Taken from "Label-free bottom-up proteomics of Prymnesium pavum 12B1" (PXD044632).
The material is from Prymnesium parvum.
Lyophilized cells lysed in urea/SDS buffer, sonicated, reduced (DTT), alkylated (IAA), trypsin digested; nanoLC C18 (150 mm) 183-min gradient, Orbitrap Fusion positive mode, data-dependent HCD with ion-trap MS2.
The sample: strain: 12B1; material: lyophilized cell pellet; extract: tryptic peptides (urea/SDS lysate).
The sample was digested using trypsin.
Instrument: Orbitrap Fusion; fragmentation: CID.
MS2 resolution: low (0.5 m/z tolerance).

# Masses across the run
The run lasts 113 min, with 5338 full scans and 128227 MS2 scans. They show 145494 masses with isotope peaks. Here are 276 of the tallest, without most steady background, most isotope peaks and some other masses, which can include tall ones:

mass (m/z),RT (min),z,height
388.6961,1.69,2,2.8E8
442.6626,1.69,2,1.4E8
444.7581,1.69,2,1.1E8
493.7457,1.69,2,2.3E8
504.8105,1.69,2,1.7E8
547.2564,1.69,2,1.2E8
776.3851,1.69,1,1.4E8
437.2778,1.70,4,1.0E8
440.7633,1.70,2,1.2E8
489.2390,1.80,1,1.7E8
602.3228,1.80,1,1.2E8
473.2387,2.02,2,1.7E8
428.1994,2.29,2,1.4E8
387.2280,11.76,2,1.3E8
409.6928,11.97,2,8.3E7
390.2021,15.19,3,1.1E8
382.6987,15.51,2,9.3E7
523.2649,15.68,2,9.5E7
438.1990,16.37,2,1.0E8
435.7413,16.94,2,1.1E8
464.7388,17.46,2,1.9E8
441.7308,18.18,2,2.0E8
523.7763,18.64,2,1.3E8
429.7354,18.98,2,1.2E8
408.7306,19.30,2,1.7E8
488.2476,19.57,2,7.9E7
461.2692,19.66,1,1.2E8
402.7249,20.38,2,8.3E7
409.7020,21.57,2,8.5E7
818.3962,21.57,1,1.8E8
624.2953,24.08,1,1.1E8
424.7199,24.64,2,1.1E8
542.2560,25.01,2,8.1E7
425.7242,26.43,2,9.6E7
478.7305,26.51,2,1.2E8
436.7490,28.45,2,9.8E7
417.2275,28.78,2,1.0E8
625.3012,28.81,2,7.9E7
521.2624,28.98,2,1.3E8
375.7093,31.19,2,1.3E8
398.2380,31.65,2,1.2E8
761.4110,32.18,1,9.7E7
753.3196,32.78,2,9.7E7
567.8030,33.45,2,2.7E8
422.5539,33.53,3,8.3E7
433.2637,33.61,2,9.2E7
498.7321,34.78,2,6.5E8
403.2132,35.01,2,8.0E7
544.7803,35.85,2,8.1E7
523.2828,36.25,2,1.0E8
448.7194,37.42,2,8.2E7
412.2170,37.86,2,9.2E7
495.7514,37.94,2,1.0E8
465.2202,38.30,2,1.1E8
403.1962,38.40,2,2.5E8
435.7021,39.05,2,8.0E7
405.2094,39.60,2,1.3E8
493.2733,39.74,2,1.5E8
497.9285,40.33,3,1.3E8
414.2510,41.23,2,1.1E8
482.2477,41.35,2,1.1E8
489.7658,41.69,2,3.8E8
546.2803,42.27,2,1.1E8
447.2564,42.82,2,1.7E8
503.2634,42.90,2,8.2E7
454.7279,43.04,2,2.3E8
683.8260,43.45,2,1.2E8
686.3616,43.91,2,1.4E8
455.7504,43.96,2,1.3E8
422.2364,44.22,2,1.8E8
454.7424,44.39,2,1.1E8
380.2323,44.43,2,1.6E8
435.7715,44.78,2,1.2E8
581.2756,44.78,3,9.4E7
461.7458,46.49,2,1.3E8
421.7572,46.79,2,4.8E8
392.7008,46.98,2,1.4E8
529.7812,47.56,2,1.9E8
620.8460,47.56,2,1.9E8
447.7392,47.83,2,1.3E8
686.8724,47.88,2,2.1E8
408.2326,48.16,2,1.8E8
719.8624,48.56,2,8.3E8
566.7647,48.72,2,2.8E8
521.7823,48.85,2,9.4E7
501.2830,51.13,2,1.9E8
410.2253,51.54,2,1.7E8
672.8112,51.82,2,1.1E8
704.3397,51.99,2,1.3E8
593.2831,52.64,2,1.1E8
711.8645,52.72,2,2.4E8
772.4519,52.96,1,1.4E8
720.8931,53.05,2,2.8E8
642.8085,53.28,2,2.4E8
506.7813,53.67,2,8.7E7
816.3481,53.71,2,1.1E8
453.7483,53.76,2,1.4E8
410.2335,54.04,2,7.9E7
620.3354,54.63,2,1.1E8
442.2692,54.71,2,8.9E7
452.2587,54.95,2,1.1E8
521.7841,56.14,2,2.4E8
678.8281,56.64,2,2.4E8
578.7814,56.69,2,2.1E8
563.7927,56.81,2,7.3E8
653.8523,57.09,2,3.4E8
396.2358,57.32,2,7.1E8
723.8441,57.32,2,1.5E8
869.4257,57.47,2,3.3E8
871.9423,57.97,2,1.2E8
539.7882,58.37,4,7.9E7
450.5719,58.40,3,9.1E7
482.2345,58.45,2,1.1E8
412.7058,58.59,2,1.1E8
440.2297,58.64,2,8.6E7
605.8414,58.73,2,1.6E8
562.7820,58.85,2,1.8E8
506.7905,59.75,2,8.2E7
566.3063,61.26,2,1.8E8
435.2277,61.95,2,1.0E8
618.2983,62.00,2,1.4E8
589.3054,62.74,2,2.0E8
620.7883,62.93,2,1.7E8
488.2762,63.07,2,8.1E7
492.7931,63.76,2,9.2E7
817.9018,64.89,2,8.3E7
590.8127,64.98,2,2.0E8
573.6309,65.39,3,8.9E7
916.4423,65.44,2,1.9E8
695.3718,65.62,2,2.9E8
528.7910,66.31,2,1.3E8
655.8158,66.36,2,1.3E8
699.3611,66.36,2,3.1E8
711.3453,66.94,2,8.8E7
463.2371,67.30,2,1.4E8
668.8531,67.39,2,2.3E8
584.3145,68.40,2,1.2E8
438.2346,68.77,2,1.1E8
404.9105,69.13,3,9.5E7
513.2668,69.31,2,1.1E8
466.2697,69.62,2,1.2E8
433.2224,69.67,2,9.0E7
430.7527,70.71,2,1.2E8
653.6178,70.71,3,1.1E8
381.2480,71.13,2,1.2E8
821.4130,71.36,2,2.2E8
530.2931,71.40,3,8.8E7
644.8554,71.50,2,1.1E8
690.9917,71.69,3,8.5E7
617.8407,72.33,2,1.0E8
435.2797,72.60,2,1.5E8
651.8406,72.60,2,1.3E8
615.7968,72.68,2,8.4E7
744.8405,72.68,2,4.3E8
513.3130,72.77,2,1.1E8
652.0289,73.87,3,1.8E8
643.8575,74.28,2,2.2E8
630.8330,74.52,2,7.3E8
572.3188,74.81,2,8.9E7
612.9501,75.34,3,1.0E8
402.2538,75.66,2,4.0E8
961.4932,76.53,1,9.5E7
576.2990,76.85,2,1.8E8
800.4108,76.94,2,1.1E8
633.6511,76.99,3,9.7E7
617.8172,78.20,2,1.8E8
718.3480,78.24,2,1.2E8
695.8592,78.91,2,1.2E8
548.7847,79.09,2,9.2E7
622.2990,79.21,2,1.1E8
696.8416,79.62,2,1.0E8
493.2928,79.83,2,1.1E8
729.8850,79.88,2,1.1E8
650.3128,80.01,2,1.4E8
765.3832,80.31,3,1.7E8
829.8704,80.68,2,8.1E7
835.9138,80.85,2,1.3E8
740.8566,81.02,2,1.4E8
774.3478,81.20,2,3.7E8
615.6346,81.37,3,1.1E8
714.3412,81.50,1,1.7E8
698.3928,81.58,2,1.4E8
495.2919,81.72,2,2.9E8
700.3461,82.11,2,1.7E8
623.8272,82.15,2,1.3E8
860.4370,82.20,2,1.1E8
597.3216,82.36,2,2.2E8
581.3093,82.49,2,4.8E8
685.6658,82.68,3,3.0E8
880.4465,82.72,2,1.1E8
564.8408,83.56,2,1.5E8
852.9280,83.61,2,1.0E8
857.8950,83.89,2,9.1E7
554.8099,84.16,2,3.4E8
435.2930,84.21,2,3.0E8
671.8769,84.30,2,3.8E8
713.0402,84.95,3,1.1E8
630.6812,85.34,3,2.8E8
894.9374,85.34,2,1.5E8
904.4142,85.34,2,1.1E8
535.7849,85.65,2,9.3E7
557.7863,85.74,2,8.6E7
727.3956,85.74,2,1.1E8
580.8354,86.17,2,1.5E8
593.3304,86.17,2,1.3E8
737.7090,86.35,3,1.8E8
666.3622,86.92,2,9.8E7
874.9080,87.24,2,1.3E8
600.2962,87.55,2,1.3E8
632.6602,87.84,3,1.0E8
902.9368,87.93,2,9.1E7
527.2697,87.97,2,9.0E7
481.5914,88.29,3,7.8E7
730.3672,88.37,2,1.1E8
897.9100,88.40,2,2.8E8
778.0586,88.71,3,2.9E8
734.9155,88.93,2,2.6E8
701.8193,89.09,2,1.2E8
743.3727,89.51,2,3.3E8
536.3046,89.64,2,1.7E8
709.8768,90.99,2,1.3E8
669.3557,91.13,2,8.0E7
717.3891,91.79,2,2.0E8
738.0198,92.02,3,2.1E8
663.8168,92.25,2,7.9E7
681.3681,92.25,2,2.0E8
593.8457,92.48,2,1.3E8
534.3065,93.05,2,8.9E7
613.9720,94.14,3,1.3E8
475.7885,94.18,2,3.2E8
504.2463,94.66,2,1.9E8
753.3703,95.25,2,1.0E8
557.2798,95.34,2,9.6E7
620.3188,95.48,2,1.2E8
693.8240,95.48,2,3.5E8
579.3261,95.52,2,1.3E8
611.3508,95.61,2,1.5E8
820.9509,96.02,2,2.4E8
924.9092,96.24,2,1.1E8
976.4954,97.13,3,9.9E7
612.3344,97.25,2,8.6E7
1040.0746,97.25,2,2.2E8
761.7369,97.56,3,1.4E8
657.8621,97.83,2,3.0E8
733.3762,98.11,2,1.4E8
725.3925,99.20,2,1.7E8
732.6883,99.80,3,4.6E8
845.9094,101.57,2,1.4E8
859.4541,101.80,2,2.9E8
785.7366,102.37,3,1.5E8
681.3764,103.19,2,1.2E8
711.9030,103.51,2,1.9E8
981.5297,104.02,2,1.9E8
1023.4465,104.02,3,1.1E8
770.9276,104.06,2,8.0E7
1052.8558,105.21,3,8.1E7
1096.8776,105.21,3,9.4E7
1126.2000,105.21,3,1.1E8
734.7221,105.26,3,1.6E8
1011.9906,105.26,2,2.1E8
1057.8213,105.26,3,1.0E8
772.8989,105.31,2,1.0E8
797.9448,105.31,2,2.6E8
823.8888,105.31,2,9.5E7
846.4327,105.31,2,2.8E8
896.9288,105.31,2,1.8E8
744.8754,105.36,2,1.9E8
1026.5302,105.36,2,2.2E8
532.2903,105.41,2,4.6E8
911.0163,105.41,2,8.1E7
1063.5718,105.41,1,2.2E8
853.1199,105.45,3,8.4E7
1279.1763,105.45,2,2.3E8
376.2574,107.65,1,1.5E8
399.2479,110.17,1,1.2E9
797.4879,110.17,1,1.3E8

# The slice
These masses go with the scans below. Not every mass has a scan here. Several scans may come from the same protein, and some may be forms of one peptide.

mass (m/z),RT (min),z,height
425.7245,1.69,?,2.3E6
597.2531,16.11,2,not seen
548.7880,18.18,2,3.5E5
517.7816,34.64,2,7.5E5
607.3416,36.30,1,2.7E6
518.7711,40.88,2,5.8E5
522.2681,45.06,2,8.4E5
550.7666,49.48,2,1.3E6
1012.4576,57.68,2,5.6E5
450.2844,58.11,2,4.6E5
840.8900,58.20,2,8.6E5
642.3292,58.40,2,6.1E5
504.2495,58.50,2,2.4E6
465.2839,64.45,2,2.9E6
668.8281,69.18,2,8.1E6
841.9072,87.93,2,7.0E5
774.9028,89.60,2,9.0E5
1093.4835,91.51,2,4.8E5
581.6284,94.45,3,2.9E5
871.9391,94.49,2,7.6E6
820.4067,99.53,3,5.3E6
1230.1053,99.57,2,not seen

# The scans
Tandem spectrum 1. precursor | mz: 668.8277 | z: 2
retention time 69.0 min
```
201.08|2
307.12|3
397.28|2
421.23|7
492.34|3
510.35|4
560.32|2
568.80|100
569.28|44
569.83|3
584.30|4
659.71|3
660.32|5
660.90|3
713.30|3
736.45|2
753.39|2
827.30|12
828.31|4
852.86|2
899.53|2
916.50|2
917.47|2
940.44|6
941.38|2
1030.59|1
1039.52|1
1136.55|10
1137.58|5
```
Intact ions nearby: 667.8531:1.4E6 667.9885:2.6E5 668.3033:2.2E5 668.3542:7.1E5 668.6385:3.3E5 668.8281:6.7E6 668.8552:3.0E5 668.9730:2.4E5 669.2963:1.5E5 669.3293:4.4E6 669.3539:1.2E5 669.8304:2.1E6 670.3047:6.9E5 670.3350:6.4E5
Fragment ions:
201.08: b(2)
307.12: y(2)
397.28: b(4)
421.23: y(3)
492.34: b(5)-18
510.35: b(5)
568.80: y(9)^2
584.30: y(4)
713.30: y(5)
736.45: b(7)-17
753.39: b(7)
827.30: y(6)
828.31: y(6) M+1
899.53: b(8)-17
916.50: b(8)
940.44: y(7)
941.38: y(7) M+1
1030.59: b(9)
1039.52: y(8)
1136.55: y(9)
1137.58: y(9) M+1
Match: SLPVLNEYNC[Carbamidomethyl]K
Confidence in the match: 99%

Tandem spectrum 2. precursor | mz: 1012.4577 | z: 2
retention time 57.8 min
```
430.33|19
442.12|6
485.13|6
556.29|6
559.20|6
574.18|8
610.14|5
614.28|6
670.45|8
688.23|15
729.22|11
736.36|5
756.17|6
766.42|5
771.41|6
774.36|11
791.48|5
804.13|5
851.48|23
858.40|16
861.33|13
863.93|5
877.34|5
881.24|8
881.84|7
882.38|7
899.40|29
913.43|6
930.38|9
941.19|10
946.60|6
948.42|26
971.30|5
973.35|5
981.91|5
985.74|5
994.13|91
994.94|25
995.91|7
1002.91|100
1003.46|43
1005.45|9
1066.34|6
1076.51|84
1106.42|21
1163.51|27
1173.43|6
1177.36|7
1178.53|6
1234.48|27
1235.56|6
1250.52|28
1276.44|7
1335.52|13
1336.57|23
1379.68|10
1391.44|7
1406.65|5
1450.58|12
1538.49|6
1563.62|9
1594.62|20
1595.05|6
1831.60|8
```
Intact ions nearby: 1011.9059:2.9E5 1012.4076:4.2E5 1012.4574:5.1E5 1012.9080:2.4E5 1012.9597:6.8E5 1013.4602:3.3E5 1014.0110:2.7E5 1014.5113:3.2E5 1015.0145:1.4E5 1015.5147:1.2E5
Fragment ions:
430.33: y(4)
556.29: b(6)-18
559.20: y(5)
574.18: b(6)
688.23: y(6)
774.36: b(8)
851.48: y(7)
861.33: b(9)
930.38: b(10)-18
948.42: b(10)
1003.46: precursor-18^2
1076.51: y(10)
1163.51: y(11)
1173.43: b(13)
1250.52: y(12)
1336.57: b(14)
1379.68: y(13)
1450.58: y(14)
1563.62: y(15)
1594.62: b(16)
Match: SSASQLAESSPGAYEEPASR
Confidence in the match: 99%

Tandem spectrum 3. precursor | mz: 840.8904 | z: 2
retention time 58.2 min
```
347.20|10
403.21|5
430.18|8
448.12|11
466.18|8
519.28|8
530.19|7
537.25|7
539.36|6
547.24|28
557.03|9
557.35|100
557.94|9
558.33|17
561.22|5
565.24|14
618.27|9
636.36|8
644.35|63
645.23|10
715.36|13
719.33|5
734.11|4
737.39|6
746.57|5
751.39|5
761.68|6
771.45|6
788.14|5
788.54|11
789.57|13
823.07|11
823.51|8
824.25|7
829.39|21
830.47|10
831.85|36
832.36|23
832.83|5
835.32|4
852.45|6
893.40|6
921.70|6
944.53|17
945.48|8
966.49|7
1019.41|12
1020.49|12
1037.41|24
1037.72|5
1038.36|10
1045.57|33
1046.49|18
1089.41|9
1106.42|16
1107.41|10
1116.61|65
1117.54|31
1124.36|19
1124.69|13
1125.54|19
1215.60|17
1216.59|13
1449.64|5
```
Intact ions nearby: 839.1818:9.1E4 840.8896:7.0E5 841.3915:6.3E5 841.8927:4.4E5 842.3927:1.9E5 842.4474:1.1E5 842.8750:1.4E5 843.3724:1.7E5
Fragment ions:
347.20: y(3)
448.12: b(5)-18
466.18: b(5)
537.25: a(6)
539.36: y(5)-18
547.24: b(6)-18
557.35: y(5)
565.24: b(6)
618.27: b(7)-18
636.36: b(7)
644.35: y(6)
645.23: y(6) M+1
715.36: y(7)
719.33: b(8)-18
737.39: b(8)
788.54: y(16)-18^2
829.39: y(8)
830.47: y(8) M+1
831.85: precursor-18^2
835.32: b(9)-17
852.45: b(9)
944.53: y(9)
945.48: y(9) M+1
966.49: b(10)
1019.41: b(11)-18
1037.41: b(11)
1045.57: y(10)
1046.49: y(10) M+1
1106.42: b(12)-18
1107.41: b(12)-18 M+1
1116.61: y(11)
1117.54: y(11) M+1
1124.36: b(12)
1215.60: y(12)
1216.59: y(12) M+1
1449.64: b(15)
Match: SAGSYVATDNASPLDGR
Confidence in the match: 99%

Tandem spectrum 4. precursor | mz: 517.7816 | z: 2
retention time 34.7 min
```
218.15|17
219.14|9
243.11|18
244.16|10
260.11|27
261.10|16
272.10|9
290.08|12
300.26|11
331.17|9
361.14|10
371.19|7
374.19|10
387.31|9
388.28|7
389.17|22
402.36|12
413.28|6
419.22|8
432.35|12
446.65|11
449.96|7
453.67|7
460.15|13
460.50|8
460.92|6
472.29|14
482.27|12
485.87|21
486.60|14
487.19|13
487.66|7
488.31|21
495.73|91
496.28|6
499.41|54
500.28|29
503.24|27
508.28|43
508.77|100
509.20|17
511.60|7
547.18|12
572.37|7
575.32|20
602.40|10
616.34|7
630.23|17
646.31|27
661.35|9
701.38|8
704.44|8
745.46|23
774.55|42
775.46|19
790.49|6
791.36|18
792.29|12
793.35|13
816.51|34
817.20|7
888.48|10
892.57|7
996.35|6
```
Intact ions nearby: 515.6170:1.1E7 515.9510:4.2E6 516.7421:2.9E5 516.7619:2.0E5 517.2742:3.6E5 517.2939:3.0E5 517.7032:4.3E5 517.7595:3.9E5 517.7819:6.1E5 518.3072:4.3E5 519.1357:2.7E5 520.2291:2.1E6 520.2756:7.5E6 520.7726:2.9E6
Fragment ions:
218.15: y(2)
272.10: b(3)-18
290.08: b(3)
361.14: a(4)
371.19: b(4)-18
374.19: y(4)
389.17: b(4)
413.28: y(5)-18
432.35: a(5)
460.15: b(5)
482.27: y(11)^2
488.31: y(6)
508.77: precursor-18^2
547.18: b(6)
575.32: y(7)
646.31: y(8)
661.35: b(8)
745.46: y(9)
888.48: b(11)
892.57: y(10)
Match: AAFVASGGGVAK
Confidence in the match: 99%

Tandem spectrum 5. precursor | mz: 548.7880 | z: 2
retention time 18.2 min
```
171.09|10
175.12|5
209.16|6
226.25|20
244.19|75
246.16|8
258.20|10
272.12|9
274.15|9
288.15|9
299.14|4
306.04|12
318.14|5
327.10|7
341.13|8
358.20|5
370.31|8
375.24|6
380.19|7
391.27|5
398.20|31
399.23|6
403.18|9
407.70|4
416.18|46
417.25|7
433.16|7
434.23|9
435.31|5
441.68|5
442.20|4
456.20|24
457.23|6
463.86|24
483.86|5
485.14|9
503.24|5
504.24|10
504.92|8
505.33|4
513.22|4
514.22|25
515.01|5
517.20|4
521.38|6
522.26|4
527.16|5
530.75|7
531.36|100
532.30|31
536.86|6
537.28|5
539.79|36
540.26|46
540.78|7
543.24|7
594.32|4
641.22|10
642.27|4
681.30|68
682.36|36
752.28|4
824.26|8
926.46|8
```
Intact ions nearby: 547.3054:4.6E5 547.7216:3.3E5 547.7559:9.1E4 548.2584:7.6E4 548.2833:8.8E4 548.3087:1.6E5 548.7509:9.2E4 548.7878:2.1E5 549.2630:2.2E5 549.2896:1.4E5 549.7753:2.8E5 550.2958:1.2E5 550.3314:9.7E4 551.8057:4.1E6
Fragment ions:
171.09: b(2)
175.12: y(1)
258.20: b(3)
272.12: y(2)
327.10: b(4)-18
341.13: y(3)-18 or y(6)^2
398.20: b(5)-18
399.23: b(5)-18 M+1
416.18: b(5)
417.25: b(5) M+1
456.20: y(4)
457.23: y(4) M+1
463.86: y(9)^2
504.24: y(10)-18^2
513.22: b(6)
539.79: precursor-18^2
641.22: b(7)
642.27: b(7) M+1
681.30: y(6)
682.36: y(6) M+1
752.28: y(7)
926.46: y(9)
Match: AVSSAPQPSPR
Confidence in the match: 99%

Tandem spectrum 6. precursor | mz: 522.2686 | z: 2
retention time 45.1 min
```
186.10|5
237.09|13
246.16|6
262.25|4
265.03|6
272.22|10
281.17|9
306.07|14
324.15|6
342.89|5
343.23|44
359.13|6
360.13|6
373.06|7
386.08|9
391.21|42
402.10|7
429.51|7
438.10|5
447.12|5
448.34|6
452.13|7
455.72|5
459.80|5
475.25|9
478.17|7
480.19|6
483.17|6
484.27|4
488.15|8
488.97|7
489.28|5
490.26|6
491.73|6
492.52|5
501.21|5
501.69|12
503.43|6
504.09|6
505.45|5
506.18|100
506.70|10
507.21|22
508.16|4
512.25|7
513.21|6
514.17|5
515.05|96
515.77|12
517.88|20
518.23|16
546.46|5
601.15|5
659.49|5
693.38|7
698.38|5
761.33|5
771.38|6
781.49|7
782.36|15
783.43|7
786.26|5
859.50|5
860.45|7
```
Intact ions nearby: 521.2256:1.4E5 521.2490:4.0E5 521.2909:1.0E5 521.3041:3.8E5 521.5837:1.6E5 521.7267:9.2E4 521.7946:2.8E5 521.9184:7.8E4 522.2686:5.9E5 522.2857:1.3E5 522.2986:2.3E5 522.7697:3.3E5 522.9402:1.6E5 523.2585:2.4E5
Fragment ions: no assignments
Match: not identified

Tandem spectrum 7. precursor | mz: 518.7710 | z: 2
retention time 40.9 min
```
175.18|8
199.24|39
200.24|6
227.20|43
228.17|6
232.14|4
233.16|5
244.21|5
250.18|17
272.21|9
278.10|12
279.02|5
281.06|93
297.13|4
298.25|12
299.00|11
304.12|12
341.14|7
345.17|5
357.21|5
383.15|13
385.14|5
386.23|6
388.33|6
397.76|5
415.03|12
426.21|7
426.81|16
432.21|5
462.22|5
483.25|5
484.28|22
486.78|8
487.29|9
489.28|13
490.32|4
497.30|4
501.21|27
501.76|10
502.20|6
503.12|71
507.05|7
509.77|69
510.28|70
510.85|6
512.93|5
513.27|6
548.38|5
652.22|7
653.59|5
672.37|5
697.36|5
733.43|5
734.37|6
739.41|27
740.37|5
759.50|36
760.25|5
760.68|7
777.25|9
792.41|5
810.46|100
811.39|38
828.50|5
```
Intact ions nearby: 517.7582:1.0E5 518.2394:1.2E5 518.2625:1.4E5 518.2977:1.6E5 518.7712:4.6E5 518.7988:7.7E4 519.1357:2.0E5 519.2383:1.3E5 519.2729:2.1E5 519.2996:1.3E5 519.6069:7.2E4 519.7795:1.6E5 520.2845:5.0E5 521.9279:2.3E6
Fragment ions:
175.18: y(1)
199.24: a(2)
227.20: b(2)
298.25: b(3)
304.12: y(2)
462.22: y(8)^2
489.28: y(4)
490.32: y(4) M+1
509.77: precursor-18^2
548.38: b(5)
733.43: b(7)
739.41: y(6)
740.37: y(6) M+1
792.41: y(7)-18
810.46: y(7)
811.39: y(7) M+1
Match: LLASYNAER
Confidence in the match: 99%

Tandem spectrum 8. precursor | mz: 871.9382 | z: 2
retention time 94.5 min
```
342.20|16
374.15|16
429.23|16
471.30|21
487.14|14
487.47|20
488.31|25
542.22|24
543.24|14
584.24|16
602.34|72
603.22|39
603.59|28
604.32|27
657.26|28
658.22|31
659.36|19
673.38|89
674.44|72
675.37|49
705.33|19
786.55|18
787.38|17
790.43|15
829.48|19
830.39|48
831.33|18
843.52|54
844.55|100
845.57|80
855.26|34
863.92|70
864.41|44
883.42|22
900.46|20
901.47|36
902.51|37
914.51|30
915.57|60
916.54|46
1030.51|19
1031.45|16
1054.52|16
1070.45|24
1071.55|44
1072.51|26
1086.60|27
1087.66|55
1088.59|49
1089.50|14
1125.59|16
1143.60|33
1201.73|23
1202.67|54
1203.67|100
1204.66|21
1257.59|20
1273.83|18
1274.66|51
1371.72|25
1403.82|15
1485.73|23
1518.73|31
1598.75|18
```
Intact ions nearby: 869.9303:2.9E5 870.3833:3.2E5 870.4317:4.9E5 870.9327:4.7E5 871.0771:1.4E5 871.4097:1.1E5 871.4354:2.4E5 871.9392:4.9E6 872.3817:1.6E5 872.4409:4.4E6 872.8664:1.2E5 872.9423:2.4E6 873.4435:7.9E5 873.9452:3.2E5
Fragment ions:
342.20: b(3)
374.15: y(3)
471.30: b(4)
487.47: y(4)
542.22: b(5)
584.24: y(5)-18
602.34: y(5)
657.26: b(6)
673.38: y(6)
786.55: y(7)
829.48: b(8)
843.52: y(8)
863.92: precursor-17^2
900.46: b(9)
914.51: y(9)
1070.45: b(11)
1086.60: y(11)
1201.73: y(12)
Match: LLDEADGDAGLADLNLK
Confidence in the match: 99%

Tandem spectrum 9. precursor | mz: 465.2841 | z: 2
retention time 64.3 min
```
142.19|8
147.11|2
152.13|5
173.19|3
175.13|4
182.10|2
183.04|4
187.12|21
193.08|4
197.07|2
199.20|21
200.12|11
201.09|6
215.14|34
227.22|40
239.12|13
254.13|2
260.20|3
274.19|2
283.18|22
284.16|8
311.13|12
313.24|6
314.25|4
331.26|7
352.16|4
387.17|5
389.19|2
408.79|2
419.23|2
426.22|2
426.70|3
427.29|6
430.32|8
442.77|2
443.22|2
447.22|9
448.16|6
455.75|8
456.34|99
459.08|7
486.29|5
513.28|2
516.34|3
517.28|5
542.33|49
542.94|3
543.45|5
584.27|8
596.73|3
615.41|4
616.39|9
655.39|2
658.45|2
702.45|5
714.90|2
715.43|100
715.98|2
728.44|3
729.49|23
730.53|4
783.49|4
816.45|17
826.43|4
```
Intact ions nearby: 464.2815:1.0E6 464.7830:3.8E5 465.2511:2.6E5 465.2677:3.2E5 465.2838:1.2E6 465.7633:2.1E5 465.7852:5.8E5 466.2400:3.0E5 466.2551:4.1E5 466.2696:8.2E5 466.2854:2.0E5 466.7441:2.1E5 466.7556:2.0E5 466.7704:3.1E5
Fragment ions:
147.11: y(1)
187.12: a(2)
197.07: b(2)-18
215.14: b(2)
254.13: b(3)-18
260.20: y(2)
313.24: y(3)-18
331.26: y(3)
387.17: b(4)
408.79: y(8)^2
430.32: y(4)
456.34: precursor-18^2
658.45: y(6)
715.43: y(7)
783.49: b(8)
816.45: y(8)
Match: LTGDLVALK
Confidence in the match: 99%

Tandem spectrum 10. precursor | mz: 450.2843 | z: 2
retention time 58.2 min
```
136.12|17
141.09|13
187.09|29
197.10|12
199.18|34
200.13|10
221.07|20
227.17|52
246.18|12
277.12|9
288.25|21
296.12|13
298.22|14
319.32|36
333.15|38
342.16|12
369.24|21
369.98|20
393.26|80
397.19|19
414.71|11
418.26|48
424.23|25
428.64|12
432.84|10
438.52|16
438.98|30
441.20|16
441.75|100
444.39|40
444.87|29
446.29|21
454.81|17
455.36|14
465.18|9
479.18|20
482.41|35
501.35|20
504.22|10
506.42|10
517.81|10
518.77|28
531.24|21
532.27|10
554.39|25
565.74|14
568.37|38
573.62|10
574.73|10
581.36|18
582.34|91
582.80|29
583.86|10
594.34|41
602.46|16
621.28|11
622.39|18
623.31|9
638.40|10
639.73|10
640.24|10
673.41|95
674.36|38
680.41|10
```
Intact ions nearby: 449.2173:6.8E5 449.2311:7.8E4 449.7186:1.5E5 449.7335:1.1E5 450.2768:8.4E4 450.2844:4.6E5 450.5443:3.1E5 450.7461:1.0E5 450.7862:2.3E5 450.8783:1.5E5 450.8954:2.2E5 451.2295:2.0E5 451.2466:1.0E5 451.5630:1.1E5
Fragment ions:
199.18: a(2)
227.17: b(2)
298.22: b(3)
319.32: y(3)
369.24: b(4)
418.26: y(4)
441.20: precursor-18^2
482.41: b(5)
531.24: y(5)
532.27: y(5) M+1
581.36: b(6)
602.46: y(6)
638.40: b(7)
673.41: y(7)
674.36: y(7) M+1
Match: ILAAIVGSR
Confidence in the match: 99%

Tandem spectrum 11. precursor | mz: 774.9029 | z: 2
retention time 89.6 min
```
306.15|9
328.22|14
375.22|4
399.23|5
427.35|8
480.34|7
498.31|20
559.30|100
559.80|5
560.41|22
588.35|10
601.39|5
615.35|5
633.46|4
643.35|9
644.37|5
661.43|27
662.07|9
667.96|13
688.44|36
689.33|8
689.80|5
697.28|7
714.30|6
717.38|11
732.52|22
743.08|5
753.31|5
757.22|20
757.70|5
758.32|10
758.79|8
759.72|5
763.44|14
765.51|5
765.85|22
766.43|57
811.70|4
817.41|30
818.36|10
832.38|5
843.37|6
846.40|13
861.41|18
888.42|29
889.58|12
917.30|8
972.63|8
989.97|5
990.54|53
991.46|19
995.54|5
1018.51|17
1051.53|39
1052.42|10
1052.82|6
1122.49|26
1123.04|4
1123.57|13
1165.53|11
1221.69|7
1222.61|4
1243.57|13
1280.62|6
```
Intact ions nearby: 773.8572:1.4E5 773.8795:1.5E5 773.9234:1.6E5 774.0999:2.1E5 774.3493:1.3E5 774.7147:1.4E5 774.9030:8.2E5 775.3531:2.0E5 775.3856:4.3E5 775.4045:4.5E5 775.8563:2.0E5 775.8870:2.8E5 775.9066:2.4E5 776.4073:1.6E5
Fragment ions:
306.15: y(2)
328.22: b(3)
399.23: a(4)
427.35: b(4)
480.34: b(5)-18
498.31: b(5)
559.30: y(5)
633.46: a(6)
643.35: b(6)-18
661.43: b(6)
667.96: y(12)^2
688.44: y(6)
689.33: y(6) M+1
732.52: b(7)
765.85: precursor-18^2
817.41: y(7)
818.36: y(7) M+1
843.37: b(8)-18
861.41: b(8)
888.42: y(8)
889.58: y(8) M+1
972.63: b(9)-18
990.54: b(9)
991.46: b(9) M+1
1051.53: y(9)
1052.42: y(9) M+1
1122.49: y(10)
1221.69: y(11)
1222.61: y(11) M+1
1243.57: b(12)
Match: TLLVAYAEEPGVMR
Confidence in the match: 99%

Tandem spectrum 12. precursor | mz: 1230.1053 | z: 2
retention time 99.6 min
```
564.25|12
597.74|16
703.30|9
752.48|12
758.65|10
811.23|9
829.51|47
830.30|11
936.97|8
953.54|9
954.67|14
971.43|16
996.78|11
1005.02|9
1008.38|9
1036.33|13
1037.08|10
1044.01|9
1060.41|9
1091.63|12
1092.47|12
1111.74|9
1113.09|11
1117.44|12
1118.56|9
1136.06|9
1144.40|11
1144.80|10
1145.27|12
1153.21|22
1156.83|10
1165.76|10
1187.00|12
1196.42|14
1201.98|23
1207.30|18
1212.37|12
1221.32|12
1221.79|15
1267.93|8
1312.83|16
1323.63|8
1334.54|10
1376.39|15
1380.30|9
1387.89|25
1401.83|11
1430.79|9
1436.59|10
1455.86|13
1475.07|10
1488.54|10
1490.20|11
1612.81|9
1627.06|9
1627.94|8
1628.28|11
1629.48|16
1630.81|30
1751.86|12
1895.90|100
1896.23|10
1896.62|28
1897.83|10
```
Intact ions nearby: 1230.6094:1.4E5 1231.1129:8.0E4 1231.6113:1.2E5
Fragment ions:
564.25: b(5)
758.65: y(6) or b(13)^2
829.51: y(7)
953.54: b(8)-18
971.43: b(8)
1144.40: y(10)
1165.76: y(20)^2
1221.32: precursor-18^2
1387.89: y(12)
1488.54: y(13)
1612.81: b(14)-18
1630.81: b(14)
1895.90: y(16)
Match: EALLHPYFTQDSIDAVNELQR
Confidence in the match: 90%

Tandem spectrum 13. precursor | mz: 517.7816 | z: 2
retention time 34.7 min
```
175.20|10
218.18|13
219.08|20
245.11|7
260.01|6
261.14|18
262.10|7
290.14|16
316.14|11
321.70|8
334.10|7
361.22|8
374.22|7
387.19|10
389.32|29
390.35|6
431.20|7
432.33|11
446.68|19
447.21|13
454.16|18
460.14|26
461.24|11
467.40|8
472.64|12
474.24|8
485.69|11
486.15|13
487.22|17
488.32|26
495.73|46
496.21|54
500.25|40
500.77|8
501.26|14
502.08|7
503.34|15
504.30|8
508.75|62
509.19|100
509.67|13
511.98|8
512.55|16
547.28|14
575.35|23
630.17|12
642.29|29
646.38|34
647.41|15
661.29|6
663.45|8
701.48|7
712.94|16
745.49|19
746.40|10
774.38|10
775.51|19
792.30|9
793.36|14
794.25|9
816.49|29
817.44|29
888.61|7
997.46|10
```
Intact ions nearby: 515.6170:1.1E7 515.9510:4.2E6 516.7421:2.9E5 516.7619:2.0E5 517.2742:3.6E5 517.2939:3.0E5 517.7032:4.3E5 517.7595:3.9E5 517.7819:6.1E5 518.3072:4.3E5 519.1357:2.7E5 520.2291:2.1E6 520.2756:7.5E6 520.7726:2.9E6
The same precursor as scan 4 and at about the same time. Recurring here: that scan's b(8), b(11), y(2), y(4), y(6), y(7), y(8) and y(9).
Fragment ions:
218.18: y(2)
290.14: b(3)
361.22: a(4)
374.22: y(4)
389.32: b(4)
390.35: b(4) M+1
431.20: y(5)
432.33: a(5)
460.14: b(5)
461.24: b(5) M+1
488.32: y(6)
509.19: precursor-18^2
547.28: b(6)
575.35: y(7)
646.38: y(8)
647.41: y(8) M+1
661.29: b(8)
745.49: y(9)
746.40: y(9) M+1
817.44: b(10)
888.61: b(11)
Match: AAFVASGGGVAK
Confidence in the match: 99%

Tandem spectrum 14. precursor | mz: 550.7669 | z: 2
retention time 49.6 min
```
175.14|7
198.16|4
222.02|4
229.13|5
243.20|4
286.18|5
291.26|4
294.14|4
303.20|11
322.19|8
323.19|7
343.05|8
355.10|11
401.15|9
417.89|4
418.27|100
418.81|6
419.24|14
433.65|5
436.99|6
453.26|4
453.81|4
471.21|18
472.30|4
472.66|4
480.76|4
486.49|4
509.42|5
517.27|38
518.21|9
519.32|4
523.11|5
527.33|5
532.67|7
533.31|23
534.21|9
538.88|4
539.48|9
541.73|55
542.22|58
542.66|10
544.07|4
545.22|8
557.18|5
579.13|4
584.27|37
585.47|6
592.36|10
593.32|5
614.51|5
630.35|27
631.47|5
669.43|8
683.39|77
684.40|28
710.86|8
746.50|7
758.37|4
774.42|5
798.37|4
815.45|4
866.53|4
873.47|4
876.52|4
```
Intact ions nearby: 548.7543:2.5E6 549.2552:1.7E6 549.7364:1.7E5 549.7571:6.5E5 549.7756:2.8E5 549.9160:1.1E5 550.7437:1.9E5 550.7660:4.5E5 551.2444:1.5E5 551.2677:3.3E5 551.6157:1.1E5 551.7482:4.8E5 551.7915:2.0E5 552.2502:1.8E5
Fragment ions: no assignments
Match: no confident match

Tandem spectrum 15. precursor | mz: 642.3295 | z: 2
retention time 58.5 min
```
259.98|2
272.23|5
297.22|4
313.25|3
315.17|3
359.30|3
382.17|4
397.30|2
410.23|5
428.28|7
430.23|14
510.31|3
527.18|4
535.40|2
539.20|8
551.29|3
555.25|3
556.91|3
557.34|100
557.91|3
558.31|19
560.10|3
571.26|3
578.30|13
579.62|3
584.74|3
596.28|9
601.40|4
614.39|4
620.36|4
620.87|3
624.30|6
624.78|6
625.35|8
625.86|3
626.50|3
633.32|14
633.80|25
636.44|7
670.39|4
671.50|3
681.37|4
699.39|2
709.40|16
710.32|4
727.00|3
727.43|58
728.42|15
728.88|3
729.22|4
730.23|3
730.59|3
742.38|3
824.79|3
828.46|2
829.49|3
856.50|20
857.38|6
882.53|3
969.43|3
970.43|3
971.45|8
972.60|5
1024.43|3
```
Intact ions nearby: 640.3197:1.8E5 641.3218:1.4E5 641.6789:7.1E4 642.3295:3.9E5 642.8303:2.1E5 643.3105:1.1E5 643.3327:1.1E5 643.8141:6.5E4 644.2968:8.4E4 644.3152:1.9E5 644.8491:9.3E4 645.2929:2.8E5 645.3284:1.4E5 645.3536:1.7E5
Fragment ions:
272.23: y(2)
297.22: b(4)-18
315.17: b(4)
359.30: y(3)
410.23: b(5)-18
428.28: b(5)
539.20: b(6)-18
557.34: y(5) or b(6)
578.30: y(12)^2
596.28: b(7)-18
614.39: b(7)
633.32: precursor-18^2
670.39: y(6)
699.39: a(8)
709.40: b(8)-18 or y(7)-18
727.43: y(7)
728.42: y(7) M+1
856.50: y(8)
857.38: y(8) M+1
Match: EGGAIEGIPTSPR
Confidence in the match: 99%

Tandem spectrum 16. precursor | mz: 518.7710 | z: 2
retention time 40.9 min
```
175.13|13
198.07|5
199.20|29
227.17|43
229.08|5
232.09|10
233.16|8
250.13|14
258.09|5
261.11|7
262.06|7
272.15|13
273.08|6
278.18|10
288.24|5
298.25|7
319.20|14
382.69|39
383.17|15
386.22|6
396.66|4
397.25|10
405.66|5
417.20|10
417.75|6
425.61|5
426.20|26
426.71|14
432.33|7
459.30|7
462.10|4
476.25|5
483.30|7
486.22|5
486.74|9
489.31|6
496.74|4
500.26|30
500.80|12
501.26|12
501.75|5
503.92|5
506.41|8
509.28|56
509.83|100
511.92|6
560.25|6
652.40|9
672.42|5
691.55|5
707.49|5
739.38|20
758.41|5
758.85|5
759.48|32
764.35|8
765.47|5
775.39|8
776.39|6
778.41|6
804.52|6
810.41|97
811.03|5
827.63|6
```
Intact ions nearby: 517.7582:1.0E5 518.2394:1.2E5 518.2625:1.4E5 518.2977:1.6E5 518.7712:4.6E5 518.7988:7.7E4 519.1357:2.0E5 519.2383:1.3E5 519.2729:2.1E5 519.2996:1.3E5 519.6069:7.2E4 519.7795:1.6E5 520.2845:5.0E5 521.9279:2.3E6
Same precursor as scan 7 and at about the same time. The peaks in common include that scan's b(2), b(3), y(1), y(4), y(6) and y(7).
Fragment ions:
175.13: y(1)
199.20: a(2)
227.17: b(2)
298.25: b(3)
489.31: y(4)
509.83: precursor-18^2
652.40: y(5)
739.38: y(6)
810.41: y(7)
Match: LLASYNAER
Confidence in the match: 99%

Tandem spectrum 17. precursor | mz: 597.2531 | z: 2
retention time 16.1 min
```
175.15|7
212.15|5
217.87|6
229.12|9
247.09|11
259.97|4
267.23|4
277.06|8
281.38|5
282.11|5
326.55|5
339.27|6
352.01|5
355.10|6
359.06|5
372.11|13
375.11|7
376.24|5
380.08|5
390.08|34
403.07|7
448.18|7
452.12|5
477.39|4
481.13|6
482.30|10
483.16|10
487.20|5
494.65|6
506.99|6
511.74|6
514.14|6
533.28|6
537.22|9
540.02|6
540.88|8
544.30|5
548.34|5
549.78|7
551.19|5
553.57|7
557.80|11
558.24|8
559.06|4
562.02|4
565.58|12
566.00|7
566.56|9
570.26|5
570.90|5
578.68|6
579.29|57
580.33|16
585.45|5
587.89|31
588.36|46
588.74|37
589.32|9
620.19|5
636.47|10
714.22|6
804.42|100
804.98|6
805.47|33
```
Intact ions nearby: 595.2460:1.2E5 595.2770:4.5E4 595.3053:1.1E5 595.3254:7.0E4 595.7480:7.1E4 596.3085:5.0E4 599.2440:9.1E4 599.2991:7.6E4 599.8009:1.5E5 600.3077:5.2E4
Fragment ions:
175.15: y(1)
212.15: b(3)-18
372.11: b(4)-18
375.11: y(3)
390.08: b(4)
483.16: y(8)^2
487.20: b(5)
558.24: b(6)
588.36: precursor-18^2
636.47: y(5)
804.42: y(7)
Match: GDGC[Carbamidomethyl]PANM[Oxidation]TVR
Confidence in the match: 95%

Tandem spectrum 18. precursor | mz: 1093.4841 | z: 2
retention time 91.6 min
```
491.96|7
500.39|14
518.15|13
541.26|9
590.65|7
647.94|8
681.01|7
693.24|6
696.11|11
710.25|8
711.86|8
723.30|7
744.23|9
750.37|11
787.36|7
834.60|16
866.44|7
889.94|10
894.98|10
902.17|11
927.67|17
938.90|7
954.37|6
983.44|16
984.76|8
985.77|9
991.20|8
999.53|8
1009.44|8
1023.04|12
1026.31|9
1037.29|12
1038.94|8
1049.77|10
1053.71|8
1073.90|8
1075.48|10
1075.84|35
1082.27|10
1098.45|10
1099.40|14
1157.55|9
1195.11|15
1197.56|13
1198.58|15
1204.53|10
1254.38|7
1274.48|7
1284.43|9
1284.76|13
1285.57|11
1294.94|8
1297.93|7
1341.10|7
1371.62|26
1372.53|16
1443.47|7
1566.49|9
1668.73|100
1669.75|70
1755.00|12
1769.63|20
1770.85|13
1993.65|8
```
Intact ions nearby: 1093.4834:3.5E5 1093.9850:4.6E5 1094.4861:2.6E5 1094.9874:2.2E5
Fragment ions:
500.39: b(5)-18
518.15: b(5)
693.24: y(6)-17
710.25: y(6)
744.23: b(7)
787.36: a(8)
902.17: b(9)
983.44: y(8)
1098.45: y(9)
1197.56: y(10)
1284.76: y(11)
1285.57: y(11) M+1
1371.62: y(12)
1372.53: y(12) M+1
1668.73: y(15)
1669.75: y(15) M+1
1769.63: y(16)
1993.65: b(19)-18
Match: TPMSTPEASSVDSWYDSGIR
Confidence in the match: 99%

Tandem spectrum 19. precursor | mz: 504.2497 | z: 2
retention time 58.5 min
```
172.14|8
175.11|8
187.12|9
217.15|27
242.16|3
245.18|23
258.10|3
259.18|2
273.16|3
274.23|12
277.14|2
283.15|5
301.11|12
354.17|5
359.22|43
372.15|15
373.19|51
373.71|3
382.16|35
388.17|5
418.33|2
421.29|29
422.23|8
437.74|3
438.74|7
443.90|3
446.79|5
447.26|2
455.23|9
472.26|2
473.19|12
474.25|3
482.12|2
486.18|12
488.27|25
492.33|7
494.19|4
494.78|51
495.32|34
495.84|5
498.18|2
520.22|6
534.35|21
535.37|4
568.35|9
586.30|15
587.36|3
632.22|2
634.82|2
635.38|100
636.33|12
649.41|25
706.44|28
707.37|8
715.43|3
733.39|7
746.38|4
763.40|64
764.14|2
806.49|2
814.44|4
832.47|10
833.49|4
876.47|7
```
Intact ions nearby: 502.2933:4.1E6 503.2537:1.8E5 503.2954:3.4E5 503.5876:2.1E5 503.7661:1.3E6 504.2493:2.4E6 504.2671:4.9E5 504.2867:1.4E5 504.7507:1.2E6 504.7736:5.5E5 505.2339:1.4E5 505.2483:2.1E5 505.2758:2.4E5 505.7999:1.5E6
Fragment ions:
175.11: y(1)
217.15: a(2)
245.18: b(2)
359.22: y(3)
373.19: b(3)
382.16: y(6)^2
438.74: y(7)^2
488.27: y(4)
492.33: a(4)
494.78: precursor-18^2
520.22: b(4)
635.38: y(5)
636.33: y(5) M+1
649.41: b(5)
763.40: y(6)
876.47: y(7)
Match: MLQFEPSR
Confidence in the match: 99%

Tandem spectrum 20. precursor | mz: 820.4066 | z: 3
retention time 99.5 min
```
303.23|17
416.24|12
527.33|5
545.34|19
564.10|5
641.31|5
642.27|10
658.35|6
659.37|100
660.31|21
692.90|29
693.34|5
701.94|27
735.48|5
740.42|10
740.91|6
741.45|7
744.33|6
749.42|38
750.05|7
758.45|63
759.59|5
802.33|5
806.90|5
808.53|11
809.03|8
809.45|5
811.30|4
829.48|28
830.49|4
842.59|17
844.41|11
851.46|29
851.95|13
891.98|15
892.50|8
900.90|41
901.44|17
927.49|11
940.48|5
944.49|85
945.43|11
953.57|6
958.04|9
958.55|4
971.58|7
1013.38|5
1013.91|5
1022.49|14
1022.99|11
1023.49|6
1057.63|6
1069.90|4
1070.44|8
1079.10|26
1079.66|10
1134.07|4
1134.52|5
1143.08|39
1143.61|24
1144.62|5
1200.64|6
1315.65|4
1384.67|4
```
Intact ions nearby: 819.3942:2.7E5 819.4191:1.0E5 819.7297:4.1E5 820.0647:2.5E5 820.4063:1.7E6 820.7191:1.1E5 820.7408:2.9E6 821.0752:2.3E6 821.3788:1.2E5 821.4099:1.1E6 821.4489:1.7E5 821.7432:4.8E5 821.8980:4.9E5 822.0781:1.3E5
Fragment ions:
303.23: y(2)
416.24: y(3)
527.33: y(4)-18
545.34: y(4)
641.31: y(5)-18
642.27: y(5)-17
658.35: b(11)^2
659.37: y(5)
660.31: y(5) M+1
692.90: b(12)-18^2
701.94: b(12)^2
740.42: y(6)-18
749.42: b(13)-18^2
758.45: y(6)
759.59: y(6) M+1
806.90: b(14)-18^2
829.48: y(7)
830.49: y(7) M+1
842.59: b(15)-18^2
851.46: b(15)^2
891.98: b(16)-18^2
900.90: b(16)^2
927.49: y(8)-17
944.49: y(8)
945.43: y(8) M+1
953.57: b(8)-18
958.04: b(17)^2
971.58: b(8)
1022.49: b(18)^2
1057.63: y(9)
1079.10: b(19)^2
1134.07: b(20)-18^2
1143.08: b(20)^2
1200.64: b(10)
1315.65: b(11)
1384.67: b(12)-18
Match: EALLHPYFTQDSIDAVNELQR
Confidence in the match: 99%

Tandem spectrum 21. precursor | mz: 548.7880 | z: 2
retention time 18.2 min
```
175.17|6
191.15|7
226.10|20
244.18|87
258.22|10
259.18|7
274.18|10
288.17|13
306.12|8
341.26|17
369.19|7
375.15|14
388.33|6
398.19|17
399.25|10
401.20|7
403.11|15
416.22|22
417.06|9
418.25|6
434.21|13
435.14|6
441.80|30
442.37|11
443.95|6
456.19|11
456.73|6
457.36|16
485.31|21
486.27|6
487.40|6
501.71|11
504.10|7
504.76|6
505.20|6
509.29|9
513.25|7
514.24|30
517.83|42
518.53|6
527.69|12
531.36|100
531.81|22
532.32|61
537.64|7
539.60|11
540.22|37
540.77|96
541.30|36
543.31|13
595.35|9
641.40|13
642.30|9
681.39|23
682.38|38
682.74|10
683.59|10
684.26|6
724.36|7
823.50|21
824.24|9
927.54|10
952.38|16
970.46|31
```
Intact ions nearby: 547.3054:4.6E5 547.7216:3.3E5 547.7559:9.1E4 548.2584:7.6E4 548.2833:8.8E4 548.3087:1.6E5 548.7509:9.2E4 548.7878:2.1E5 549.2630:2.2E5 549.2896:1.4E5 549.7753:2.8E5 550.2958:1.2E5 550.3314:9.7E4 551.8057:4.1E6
The same precursor as scan 5 and at about the same time. Shared peaks include scan 5's b(3), b(5), b(6), b(7), y(1), y(4) and y(6).
Fragment ions:
175.17: y(1)
258.22: b(3)
341.26: y(6)^2 or y(3)-18
398.19: b(5)-18
416.22: b(5)
456.19: y(4)
513.25: b(6)
540.22: precursor-18^2
540.77: precursor-17^2
641.40: b(7)
681.39: y(6)
Match: AVSSAPQPSPR
Confidence in the match: 90%

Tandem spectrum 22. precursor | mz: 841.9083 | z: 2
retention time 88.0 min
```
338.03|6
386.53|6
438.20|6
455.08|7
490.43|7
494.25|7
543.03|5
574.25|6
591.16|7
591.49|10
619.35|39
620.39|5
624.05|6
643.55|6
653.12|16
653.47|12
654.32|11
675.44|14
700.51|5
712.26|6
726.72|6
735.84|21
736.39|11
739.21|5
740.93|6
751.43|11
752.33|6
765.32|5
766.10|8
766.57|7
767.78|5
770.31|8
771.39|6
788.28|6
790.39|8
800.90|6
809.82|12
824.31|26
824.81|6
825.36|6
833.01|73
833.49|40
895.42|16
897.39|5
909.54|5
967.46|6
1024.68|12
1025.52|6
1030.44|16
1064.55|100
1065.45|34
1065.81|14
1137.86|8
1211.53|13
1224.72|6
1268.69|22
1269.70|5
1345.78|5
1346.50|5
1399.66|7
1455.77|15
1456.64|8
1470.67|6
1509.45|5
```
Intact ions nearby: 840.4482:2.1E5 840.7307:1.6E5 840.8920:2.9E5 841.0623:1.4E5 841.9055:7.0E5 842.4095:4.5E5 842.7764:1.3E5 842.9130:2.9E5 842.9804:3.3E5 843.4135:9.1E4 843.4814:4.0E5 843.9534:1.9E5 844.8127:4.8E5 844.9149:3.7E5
Fragment ions:
494.25: y(4)
591.49: a(6)
619.35: b(6)
620.39: b(6) M+1
700.51: y(13)^2
735.84: y(14)^2
751.43: y(7)
752.33: y(7) M+1
833.01: precursor-18^2
967.46: y(9)
1064.55: y(10)
1065.45: y(10) M+1
1211.53: y(11)
1268.69: y(12)
1269.70: y(12) M+1
1345.78: b(14)
1399.66: y(13)
1470.67: y(14)
Match: VIAMGFPSEGAEGVYR
Confidence in the match: 99%

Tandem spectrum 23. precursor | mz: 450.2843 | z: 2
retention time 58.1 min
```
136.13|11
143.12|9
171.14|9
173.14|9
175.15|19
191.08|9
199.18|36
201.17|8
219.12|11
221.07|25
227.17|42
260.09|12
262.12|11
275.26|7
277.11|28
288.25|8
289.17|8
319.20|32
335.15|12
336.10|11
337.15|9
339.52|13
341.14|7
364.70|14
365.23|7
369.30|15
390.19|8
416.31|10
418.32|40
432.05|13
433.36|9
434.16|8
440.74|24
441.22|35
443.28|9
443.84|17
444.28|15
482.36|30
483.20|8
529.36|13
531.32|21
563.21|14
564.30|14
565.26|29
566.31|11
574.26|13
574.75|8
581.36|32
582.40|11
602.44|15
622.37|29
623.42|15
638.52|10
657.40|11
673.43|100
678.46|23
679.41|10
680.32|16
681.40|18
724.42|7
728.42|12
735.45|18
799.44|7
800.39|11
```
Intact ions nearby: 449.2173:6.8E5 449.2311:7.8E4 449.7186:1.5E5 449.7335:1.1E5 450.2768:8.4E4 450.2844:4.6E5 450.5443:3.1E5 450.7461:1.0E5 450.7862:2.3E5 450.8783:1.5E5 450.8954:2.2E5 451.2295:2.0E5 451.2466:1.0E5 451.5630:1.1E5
The same precursor as scan 10 and at about the same time. Shared peaks include scan 10's b(5), b(6), b(7), y(3), y(4), y(5), y(6) and y(7).
Fragment ions:
175.15: y(1)
199.18: a(2)
227.17: b(2)
262.12: y(2)
319.20: y(3)
369.30: b(4)
418.32: y(4)
441.22: precursor-18^2
482.36: b(5)
483.20: b(5) M+1
531.32: y(5)
581.36: b(6)
582.40: b(6) M+1
602.44: y(6)
638.52: b(7)
673.43: y(7)
Match: ILAAIVGSR
Confidence in the match: 99%

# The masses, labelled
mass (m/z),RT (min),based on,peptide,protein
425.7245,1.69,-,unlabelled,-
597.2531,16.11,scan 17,GDGC[Carbamidomethyl]PANM[Oxidation]TVR,Pyridine nucleotide-disulphide oxidoreductase N-terminal domain-containing protein (A0AB34IL99)
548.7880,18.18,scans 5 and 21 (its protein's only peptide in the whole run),AVSSAPQPSPR,Uncharacterized protein (A0AB34JG82) (rests on one peptide)
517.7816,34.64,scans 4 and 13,AAFVASGGGVAK,Pyridine nucleotide-disulphide oxidoreductase N-terminal domain-containing protein (A0AB34IL99)
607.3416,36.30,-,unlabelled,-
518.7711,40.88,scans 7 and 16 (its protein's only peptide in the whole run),LLASYNAER,RXYLT1 C-terminal domain-containing protein (A0AB34JJS6) (rests on one peptide)
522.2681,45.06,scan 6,unlabelled,-
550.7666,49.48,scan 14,unlabelled,-
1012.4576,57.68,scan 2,SSASQLAESSPGAYEEPASR,Pyridine nucleotide-disulphide oxidoreductase N-terminal domain-containing protein (A0AB34IL99)
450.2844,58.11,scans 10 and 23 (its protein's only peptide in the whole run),ILAAIVGSR,Fatty acid hydroxylase domain-containing protein (A0AB34JDI0) (rests on one peptide)
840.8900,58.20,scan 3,SAGSYVATDNASPLDGR,Ubiquinol oxidase (A0AB34K6T3)
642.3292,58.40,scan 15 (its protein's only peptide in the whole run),EGGAIEGIPTSPR,SHSP domain-containing protein (A0AB34J6Z4) (rests on one peptide)
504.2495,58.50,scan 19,MLQFEPSR,cyclin-dependent kinase (A0AB34K3X5)
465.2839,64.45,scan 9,LTGDLVALK,cyclin-dependent kinase (A0AB34K3X5)
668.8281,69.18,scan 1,SLPVLNEYNC[Carbamidomethyl]K,Uncharacterized protein (A0AB34K7X1)
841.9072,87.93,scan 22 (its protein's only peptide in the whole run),VIAMGFPSEGAEGVYR,"Phosphatidylinositol-3,4,5-trisphosphate 3-phosphatase (A0AB34IIK2) (rests on one peptide)"
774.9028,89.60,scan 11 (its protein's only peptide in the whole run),TLLVAYAEEPGVMR,Choline transporter-like protein (A0AB34IVX0) (rests on one peptide)
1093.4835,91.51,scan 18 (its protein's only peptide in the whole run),TPMSTPEASSVDSWYDSGIR,Uncharacterized protein (A0AB34IEA7) (rests on one peptide)
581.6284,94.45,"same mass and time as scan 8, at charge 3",LLDEADGDAGLADLNLK,cyclin-dependent kinase (A0AB34K3X5)
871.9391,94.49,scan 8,LLDEADGDAGLADLNLK,cyclin-dependent kinase (A0AB34K3X5)
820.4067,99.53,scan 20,EALLHPYFTQDSIDAVNELQR,cyclin-dependent kinase (A0AB34K3X5)
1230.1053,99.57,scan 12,EALLHPYFTQDSIDAVNELQR,cyclin-dependent kinase (A0AB34K3X5)

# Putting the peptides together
- Scans 2, 4, 13 and 17: 3 peptides of Pyridine nucleotide-disulphide oxidoreductase N-terminal domain-containing protein (AB1Y20_012931, A0AB34IL99). These scans cover residues 183-202, 217-228 and 299-309 of its 471 residues.
- Scans 8, 9, 12, 19 and 20: 4 peptides of cyclin-dependent kinase (AB1Y20_009205, A0AB34K3X5). These scans cover residues 25-33, 90-106, 270-277 and 283-303 of its 308 residues.